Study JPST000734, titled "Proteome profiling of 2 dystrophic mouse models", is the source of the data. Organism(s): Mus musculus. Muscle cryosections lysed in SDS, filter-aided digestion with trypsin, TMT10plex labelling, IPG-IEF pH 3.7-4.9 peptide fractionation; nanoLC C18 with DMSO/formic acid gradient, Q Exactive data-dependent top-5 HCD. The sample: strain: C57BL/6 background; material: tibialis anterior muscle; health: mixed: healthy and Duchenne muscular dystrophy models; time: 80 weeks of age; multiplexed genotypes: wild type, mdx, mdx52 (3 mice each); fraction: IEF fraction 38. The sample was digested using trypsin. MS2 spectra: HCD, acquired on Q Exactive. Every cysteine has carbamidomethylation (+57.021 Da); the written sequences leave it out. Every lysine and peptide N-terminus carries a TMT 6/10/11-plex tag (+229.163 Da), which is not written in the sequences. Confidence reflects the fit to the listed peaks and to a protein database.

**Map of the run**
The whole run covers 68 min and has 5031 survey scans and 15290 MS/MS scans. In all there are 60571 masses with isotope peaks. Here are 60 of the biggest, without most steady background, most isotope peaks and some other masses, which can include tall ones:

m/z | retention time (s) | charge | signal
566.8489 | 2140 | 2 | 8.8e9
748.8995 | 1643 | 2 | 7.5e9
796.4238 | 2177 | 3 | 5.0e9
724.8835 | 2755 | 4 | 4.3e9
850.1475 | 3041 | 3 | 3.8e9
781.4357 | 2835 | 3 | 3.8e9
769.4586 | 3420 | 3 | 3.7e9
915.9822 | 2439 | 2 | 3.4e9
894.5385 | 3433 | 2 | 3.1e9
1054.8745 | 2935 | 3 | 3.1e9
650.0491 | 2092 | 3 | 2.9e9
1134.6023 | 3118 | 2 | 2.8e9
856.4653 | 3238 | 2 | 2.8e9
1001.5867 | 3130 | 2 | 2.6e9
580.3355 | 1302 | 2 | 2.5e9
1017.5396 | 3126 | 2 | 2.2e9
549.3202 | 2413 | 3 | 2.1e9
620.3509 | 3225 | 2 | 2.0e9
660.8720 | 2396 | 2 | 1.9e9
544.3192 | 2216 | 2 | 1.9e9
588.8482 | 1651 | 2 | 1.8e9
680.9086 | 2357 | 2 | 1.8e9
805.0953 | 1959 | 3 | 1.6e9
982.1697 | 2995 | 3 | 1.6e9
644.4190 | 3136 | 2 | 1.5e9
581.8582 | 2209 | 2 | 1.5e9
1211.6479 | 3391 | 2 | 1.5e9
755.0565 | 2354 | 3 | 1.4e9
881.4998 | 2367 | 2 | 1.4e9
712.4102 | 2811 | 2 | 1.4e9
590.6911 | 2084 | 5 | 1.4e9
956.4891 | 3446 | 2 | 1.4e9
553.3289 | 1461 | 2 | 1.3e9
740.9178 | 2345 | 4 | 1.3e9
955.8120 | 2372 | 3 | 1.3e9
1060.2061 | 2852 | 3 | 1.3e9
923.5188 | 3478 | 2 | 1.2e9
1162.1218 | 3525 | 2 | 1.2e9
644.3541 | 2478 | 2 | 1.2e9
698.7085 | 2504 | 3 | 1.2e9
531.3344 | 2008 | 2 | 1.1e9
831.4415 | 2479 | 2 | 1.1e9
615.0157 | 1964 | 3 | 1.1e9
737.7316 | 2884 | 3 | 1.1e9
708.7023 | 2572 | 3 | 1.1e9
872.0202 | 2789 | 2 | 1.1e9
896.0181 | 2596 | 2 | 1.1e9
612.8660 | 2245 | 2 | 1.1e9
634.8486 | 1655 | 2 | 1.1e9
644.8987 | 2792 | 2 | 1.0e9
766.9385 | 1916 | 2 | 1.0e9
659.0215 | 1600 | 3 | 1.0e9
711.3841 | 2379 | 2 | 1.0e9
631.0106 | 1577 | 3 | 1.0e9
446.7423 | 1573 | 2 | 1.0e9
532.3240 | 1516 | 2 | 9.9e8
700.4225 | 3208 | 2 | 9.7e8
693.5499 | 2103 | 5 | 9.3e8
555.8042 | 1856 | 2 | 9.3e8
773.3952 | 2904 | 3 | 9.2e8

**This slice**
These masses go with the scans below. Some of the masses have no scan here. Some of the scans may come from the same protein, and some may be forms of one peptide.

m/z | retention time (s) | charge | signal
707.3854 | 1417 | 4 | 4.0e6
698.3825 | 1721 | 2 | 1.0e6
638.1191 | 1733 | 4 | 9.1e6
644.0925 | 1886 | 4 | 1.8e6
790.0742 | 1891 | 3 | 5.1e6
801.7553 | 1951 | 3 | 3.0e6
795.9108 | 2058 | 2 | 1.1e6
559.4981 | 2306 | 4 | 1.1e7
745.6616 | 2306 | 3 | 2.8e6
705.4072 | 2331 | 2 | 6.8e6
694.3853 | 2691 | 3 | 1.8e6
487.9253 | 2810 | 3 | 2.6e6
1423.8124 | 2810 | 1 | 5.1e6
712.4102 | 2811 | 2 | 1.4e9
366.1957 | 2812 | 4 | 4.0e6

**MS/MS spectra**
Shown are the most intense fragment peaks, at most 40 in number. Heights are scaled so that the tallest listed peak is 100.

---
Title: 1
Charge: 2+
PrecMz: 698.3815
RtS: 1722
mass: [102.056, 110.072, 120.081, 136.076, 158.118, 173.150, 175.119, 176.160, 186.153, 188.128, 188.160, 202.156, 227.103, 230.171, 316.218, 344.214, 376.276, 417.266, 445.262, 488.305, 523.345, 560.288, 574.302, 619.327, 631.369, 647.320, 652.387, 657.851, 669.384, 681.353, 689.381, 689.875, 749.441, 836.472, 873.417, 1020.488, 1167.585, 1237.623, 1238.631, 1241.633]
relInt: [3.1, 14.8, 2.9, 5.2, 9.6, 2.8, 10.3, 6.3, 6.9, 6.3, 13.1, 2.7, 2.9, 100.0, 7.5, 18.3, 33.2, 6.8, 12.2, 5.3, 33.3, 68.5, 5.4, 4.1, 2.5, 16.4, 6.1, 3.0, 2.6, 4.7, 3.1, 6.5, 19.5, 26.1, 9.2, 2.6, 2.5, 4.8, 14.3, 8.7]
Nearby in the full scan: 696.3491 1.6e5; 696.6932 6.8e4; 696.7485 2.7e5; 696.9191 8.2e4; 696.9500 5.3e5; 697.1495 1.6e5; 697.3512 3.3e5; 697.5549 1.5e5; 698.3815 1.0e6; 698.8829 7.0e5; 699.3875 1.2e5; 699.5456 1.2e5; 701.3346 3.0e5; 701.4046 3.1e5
Matched peaks:
376.276	y1 +K
523.345	y2 +F
652.387	y3 +E
749.441	y4 +P
836.472	y5 +S
344.214	b1 +N
445.262	b2 +T
560.288	b3 +D
647.320	b4 +S
873.417	b6 +PE
1020.488	b7 +F
316.218	a1
417.266	a2
619.327	a4
689.381	parent-H2O 2+
227.103	int. PE
102.056	immonium E
120.081	immonium F
230.171	cleaved tag
Possible sequences: {"NTDSPEFK": "very strong, 99%"}
Protein: Coiled-coil and C2 domain-containing protein 1A (Cc2d1a, Q8K1A6)

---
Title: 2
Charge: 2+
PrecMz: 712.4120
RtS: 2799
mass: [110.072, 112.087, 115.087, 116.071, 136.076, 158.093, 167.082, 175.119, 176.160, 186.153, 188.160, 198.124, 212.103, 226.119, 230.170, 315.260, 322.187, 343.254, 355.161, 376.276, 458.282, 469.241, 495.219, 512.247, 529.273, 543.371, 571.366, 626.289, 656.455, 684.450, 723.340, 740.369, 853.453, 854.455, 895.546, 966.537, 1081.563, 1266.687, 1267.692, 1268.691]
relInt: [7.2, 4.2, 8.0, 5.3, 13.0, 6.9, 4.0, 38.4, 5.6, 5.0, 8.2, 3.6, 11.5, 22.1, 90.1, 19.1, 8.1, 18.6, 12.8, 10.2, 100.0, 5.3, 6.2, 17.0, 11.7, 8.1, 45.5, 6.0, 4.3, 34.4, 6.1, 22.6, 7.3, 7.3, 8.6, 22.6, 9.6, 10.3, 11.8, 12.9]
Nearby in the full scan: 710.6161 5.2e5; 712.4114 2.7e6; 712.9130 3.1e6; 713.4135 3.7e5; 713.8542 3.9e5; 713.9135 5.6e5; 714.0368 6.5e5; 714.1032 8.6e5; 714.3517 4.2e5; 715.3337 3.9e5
Matched peaks:
175.119	y1 +R
529.273	y4 +PQE
740.369	y6 +PN
853.453	y7 +I
966.537	y8 +I
1081.563	y9 +D
343.254	b1 +I
458.282	b2 +D
571.366	b3 +I
684.450	b4 +I
895.546	b6 +PN
158.093	y1-NH3
512.247	y4-NH3
626.289	y5-NH3
723.340	y6-NH3
315.260	a1
543.371	a3
656.455	a4
198.124	int. PQ-CO
212.103	int. PN
226.119	int. PQ
355.161	int. PQE
112.087	immonium R-NH3
230.170	cleaved tag
854.455	y7 iso1
Possible sequences: {"IDIIPNPQER": "very strong, 99%"}
Protein: Heat shock protein HSP 90-beta (Hsp90ab1, P11499)

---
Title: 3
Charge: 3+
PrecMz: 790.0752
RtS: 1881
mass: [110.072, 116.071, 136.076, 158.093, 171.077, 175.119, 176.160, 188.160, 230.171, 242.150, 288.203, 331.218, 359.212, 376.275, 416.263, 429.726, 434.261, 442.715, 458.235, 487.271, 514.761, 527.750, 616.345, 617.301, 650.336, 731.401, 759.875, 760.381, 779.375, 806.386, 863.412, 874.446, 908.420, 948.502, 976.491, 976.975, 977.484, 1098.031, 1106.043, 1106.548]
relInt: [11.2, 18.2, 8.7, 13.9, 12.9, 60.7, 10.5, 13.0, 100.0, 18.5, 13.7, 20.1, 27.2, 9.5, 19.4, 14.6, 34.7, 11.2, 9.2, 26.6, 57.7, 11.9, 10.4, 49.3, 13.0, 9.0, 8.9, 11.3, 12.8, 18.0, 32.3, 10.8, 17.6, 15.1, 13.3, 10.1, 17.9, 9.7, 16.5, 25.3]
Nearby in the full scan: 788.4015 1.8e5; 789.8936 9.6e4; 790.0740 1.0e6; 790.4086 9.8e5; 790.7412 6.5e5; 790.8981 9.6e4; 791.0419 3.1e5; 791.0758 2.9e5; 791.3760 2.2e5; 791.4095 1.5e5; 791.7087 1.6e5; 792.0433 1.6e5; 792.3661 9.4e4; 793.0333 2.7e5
Matched peaks:
175.119	y1 +R
416.263	y3 +LQ
616.345	y5 +AE
359.212	b1 +E
487.271	b2 +Q
650.336	b3 +Y
779.375	b4 +E
908.420	b5 +E
976.975	b12 2+
158.093	y1-NH3
331.218	a1
136.076	immonium Y
230.171	cleaved tag
977.484	b12 2+ iso1
Possible sequences: {"EQYEEE[+14.0157]QESKAELQR": "weak, 45%", "EQYEEEQE[+14.0157]SKAELQR": "weak, 40%"}
These differ only in where the modification sits.
Protein: Myosin-2 (Myh2, G3UW82)

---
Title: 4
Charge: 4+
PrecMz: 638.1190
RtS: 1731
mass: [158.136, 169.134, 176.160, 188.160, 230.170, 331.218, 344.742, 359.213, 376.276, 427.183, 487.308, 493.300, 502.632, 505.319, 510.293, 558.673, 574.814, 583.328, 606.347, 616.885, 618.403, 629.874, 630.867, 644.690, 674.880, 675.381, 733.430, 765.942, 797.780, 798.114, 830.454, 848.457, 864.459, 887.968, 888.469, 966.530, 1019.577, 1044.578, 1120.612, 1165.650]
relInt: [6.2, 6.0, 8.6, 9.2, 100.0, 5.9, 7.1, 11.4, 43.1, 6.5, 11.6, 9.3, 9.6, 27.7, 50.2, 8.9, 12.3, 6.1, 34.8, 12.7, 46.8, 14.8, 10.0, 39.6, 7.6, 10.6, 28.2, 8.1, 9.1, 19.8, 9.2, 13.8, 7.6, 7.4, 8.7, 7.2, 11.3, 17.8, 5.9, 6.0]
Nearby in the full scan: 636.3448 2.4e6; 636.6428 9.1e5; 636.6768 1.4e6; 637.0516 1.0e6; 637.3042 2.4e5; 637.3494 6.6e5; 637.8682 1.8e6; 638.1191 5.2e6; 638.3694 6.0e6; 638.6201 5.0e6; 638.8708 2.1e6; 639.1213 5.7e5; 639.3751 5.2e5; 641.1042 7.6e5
Matched peaks:
376.276	y1 +K
505.319	y2 +E
618.403	y3 +I
733.430	y4 +D
848.457	y5 +D
1044.578	y7 +PV
765.942	y9 2+ +EK
359.213	b1 +E
1019.577	b5
510.293	b5 2+
574.814	b6 2+ +E
502.632	b7 3+ +K
606.347	b10 3+ +PVD
966.530	b11 2+ +D
644.690	b11 3+
487.308	y2-H2O
830.454	y5-H2O
331.218	a1
427.183	int. PVDD
230.170	cleaved tag
Possible sequences: {"EKTSDEKPVDDIEK": "very strong, 99%"}
Protein: Large ribosomal subunit protein uL1m (Mrpl1, Q99N96)

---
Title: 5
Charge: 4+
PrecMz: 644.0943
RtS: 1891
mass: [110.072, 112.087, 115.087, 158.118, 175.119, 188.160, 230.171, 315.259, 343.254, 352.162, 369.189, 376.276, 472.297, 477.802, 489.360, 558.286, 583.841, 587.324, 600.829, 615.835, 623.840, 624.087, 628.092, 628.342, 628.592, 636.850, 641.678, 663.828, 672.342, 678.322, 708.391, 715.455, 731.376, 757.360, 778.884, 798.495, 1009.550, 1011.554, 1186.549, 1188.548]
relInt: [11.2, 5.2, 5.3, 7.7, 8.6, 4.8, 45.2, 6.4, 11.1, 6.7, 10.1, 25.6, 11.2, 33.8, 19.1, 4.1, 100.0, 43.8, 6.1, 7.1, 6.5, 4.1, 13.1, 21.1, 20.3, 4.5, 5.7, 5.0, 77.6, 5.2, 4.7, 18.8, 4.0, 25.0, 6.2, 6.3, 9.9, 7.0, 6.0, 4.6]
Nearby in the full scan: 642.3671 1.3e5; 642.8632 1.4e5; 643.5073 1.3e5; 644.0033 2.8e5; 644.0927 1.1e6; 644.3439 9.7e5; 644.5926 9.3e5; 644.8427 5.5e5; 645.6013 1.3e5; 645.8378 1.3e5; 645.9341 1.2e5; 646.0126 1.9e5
Matched peaks:
376.276	y1 +K
489.360	y2 +I
715.455	y4 +PE
615.835	y8 2+
343.254	b1 +L
472.297	b2 +E
587.324	b3 +D
731.376	b5 +SG
558.286	b8 2+ +RNN
672.342	b10 2+ +LD
798.495	y5-CH4SO
583.841	y8-CH4SO 2+
663.828	b10-NH3 2+
315.259	a1
628.092	parent-CH4SO 4+
369.189	int. PDR
112.087	immonium R-NH3
230.171	cleaved tag
628.342	parent-CH4SO 4+ iso1
628.592	parent-CH4SO 4+ iso2
Possible sequences: {"LEDSGRNNLDPDRM[+15.9949]PEIK": "very strong, 99%"}
Protein: Ecto-ADP-ribosyltransferase 3 (Art3, Q8R2G4)

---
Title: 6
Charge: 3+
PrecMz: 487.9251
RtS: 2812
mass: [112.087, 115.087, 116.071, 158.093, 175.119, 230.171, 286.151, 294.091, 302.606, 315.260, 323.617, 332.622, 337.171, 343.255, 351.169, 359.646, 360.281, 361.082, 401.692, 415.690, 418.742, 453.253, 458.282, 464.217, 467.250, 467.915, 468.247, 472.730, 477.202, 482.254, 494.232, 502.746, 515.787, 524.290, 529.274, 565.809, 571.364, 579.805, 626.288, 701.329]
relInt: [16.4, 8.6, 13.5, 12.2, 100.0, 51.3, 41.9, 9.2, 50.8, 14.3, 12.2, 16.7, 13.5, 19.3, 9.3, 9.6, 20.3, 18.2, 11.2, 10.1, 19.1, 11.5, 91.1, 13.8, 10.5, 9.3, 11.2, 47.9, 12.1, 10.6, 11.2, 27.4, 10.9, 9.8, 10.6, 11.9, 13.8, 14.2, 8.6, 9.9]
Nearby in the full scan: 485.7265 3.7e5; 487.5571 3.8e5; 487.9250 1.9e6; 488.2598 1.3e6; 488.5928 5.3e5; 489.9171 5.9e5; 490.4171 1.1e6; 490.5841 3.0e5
Matched peaks: none
Possible sequences: unassigned

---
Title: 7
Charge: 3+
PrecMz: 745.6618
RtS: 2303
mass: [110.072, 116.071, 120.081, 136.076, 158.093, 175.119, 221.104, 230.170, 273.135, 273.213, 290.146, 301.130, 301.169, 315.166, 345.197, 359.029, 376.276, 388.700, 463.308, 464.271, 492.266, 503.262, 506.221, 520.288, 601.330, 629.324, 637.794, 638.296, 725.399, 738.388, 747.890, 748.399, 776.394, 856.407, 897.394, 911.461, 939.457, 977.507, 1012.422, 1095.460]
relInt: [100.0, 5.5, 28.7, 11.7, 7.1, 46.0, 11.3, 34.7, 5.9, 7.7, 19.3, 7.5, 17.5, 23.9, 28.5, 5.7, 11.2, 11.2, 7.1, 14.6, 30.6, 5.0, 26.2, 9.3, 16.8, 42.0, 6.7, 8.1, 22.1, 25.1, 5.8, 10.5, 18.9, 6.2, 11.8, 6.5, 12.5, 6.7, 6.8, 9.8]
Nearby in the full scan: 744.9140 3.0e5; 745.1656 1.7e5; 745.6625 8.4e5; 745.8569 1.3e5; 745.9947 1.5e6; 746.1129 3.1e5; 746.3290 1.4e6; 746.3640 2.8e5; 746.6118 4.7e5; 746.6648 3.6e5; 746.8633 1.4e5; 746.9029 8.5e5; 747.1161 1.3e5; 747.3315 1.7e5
Matched peaks:
175.119	y1 +R
290.146	y2 +D
506.221	y4 +SE
897.394	y7 +LYD
1012.422	y8 +D
345.197	b1 +D
492.266	b2 +F
629.324	b3 +H
315.166	b3 2+
776.394	b4 +F
388.700	b4 2+
939.457	b5 +Y
158.093	y1-NH3
1095.460	y9-CH4SO
464.271	a2
601.330	a3
748.399	a4
911.461	a5
273.135	int. YH-CO
301.130	int. YH
110.072	immonium H
120.081	immonium F
136.076	immonium Y
230.170	cleaved tag
Possible sequences: {"DFHFYHM[+15.9949]DLYDSEDR": "very strong, 99%"}
Protein: Fibronectin type III and SPRY domain-containing protein 2 (Fsd2, Q8BZ52)

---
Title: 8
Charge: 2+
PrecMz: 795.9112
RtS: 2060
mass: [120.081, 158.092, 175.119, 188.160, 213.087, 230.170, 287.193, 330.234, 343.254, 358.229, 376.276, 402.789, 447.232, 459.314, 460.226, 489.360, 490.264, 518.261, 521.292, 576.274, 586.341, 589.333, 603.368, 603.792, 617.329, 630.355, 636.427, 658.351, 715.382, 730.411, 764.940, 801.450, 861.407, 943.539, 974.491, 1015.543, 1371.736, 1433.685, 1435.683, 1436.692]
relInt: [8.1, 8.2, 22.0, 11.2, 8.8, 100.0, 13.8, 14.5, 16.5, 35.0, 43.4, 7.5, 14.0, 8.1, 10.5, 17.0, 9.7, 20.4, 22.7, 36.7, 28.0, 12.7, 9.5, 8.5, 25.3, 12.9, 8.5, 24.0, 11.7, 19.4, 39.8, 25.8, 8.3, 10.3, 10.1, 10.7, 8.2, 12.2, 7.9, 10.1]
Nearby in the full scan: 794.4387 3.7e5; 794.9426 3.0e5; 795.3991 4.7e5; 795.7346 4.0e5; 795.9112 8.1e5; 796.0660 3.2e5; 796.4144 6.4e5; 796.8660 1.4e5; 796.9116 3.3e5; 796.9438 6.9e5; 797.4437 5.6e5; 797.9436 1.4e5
Matched peaks:
175.119	y1 +R
447.232	y4 +NAS
576.274	y5 +E
861.407	y8 +AVD
974.491	y9 +L
287.193	b1 +G
358.229	b2 +A
518.261	b3 +C
617.329	b4 +V
730.411	b5 +L
801.450	b6 +A
1015.543	b8 +VD
158.092	y1-NH3
330.234	a2
490.264	a3
589.333	a4
230.170	cleaved tag
Possible sequences: {"GACVLAVDENASR": "very strong, 99%"}
Protein: Serine/threonine-protein phosphatase 6 regulatory ankyrin repeat subunit B (Ankrd44, B2RXR6)

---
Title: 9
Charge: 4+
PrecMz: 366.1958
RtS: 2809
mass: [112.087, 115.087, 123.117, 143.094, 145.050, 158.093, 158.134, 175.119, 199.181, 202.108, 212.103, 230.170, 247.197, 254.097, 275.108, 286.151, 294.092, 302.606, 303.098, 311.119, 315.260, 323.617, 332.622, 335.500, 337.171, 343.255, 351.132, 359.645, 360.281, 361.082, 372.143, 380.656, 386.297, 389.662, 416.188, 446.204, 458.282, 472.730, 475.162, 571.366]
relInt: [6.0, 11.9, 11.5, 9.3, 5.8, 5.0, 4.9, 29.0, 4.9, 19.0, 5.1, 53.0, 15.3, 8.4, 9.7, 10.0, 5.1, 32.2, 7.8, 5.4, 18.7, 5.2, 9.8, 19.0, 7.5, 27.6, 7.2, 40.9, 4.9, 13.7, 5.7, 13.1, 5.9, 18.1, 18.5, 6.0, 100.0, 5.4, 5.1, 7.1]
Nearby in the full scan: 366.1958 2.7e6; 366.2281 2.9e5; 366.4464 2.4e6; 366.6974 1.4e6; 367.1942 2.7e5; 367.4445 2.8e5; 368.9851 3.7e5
Relative to scan 2, this peptide measures about 37.94 Da heavier. The peaks in common include that scan's b1, b2, b3 and y1.
Matched peaks:
175.119	y1 +R
389.662	y6 2+
446.204	y7 2+ +I
343.255	b1 +I
458.282	b2 +D
571.366	b3 +I
158.093	y1-NH3
275.108	y4-H2O 2+
332.622	y5-NH3 2+
380.656	y6-H2O 2+
315.260	a1
212.103	int. PN
112.087	immonium R-NH3
230.170	cleaved tag
Possible sequences: {"IDIIPNPQER, carrying a calcium ion in place of two protons (+37.947 Da) at an undetermined site": "strong, 90%"}
Protein: Heat shock protein HSP 90-beta (Hsp90ab1, P11499)

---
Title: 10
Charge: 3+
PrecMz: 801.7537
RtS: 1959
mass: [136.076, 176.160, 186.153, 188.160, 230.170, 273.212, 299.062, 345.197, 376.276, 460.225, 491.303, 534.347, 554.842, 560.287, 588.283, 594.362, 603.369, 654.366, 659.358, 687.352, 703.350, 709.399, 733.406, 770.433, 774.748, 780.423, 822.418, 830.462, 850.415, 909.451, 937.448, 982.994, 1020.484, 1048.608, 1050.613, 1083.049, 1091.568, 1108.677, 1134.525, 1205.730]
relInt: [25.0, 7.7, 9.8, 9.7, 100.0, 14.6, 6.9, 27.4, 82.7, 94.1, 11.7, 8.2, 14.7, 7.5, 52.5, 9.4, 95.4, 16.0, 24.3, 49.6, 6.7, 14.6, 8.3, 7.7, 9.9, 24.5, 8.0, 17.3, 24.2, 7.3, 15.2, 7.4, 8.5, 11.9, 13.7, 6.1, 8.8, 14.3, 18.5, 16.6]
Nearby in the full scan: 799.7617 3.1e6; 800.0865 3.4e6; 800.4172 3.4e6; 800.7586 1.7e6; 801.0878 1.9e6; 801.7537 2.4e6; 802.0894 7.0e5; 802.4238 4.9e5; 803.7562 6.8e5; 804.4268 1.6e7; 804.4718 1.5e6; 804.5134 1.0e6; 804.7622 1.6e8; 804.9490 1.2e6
Matched peaks:
376.276	y1 +K
491.303	y2 +D
654.366	y3 +Y
1108.677	y5 +PK
554.842	y5 2+
1205.730	y6 +P
603.369	y6 2+
345.197	b1 +D
460.225	b2 +D
588.283	b3 +Q
687.352	b4 +V
850.415	b5 +Y
937.448	b6 +S
594.362	y6-H2O 2+
1020.484	b7-CH4SO
1134.525	b8-CH4SO
560.287	a3
659.358	a4
822.418	a5
909.451	a6
780.423	parent-CH4SO 3+
733.406	int. PKYD
830.462	int. PPKYD
136.076	immonium Y
230.170	cleaved tag
Possible sequences: {"DDQVYSM[+15.9949]NPPKYDK": "moderate, 75%"}

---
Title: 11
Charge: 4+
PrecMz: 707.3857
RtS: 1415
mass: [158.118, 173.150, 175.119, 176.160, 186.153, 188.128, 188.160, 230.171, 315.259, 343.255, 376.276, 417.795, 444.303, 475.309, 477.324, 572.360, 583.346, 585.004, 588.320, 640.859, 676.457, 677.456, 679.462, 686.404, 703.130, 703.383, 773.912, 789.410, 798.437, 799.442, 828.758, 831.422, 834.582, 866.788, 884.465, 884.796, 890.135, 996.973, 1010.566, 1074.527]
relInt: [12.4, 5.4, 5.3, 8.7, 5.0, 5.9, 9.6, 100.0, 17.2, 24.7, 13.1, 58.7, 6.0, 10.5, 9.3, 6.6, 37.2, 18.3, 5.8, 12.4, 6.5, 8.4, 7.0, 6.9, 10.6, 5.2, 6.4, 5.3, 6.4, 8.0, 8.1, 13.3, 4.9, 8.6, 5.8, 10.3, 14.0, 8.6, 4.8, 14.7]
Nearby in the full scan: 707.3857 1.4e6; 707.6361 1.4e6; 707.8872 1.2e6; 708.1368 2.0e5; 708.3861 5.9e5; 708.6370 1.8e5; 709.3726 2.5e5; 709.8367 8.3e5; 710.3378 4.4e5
Matched peaks:
376.276	y1 +K
477.324	y2 +T
834.582	y3 +K
417.795	y3 2+
475.309	y4 2+ +D
583.346	y6 2+ +SE
640.859	y7 2+ +D
585.004	y9 3+ +KD
828.758	y16 3+
343.255	b1 +I
444.303	b2 +T
572.360	b3 +Q
686.404	b4 +N
1074.527	b8
773.912	b10 2+ +KD
831.422	b11 2+ +D
996.973	b14 2+ +SED
315.259	a1
703.130	parent-NH3 4+
588.320	int. DKD
703.383	int. EDKT
230.171	cleaved tag
Possible sequences: {"ITQNSGEDKDDSEDKTK": "very strong, 99%"}
Protein: Microtubule-associated serine/threonine-protein kinase 4 (Mast4, Q811L6)

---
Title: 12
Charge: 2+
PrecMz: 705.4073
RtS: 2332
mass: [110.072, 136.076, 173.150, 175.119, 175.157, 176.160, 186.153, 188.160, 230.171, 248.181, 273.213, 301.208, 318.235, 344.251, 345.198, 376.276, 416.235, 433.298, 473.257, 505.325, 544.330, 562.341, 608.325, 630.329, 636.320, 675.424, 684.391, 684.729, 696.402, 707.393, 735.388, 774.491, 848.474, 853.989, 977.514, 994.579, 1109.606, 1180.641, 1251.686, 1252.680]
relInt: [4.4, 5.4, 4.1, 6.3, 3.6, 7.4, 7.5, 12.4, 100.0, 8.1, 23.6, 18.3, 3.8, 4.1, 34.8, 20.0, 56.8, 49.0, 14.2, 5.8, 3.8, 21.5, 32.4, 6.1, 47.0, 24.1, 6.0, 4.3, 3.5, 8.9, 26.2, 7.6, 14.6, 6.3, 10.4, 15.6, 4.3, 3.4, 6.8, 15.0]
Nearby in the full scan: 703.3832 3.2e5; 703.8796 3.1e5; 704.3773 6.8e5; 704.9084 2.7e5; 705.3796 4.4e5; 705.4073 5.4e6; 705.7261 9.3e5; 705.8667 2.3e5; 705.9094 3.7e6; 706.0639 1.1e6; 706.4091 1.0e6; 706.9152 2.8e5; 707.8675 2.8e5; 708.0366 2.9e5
Matched peaks:
376.276	y1 +K
433.298	y2 +G
562.341	y3 +E
675.424	y4 +L
774.491	y5 +V
994.579	y7 +GY
1109.606	y8 +D
301.208	b1 +A
416.235	b2 +D
473.257	b3 +G
636.320	b4 +Y
735.388	b5 +V
848.474	b6 +L
977.514	b7 +E
544.330	y3-H2O
273.213	a1
608.325	a4
707.393	a5
696.402	parent-H2O 2+
136.076	immonium Y
230.171	cleaved tag
Possible sequences: {"ADGYVLEGK": "very strong, 99%"}
Protein: Small ribosomal subunit protein eS8 (Rps8, P62242)

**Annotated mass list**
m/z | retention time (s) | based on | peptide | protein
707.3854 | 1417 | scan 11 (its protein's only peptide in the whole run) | ITQNSGEDKDDSEDKTK | Mast4 (rests on one peptide)
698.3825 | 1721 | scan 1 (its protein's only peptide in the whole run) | NTDSPEFK | Cc2d1a (rests on one peptide)
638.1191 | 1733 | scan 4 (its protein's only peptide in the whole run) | EKTSDEKPVDDIEK | Mrpl1 (rests on one peptide)
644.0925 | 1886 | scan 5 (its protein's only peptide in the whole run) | LEDSGRNNLDPDRM[+15.9949]PEIK | Art3 (rests on one peptide)
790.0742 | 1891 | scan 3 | EQYEEE[+14.0157]QESKAELQR (site uncertain) | Myh2
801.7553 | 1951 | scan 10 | DDQVYSM[+15.9949]NPPKYDK (uncertain) | -
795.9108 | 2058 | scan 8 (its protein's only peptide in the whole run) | GACVLAVDENASR | Ankrd44 (rests on one peptide)
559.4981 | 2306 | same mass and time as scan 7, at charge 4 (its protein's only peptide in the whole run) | DFHFYHM[+15.9949]DLYDSEDR | Fsd2 (rests on one peptide)
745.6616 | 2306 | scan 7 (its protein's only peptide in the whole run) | DFHFYHM[+15.9949]DLYDSEDR | Fsd2 (rests on one peptide)
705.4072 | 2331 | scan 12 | ADGYVLEGK | Rps8
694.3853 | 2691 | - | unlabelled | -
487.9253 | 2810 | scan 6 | unlabelled | -
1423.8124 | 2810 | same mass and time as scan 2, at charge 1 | IDIIPNPQER | Hsp90ab1
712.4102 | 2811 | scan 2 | IDIIPNPQER | Hsp90ab1
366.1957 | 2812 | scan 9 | IDIIPNPQER plus a calcium ion in place of two protons (+37.947 Da), site not determined | Hsp90ab1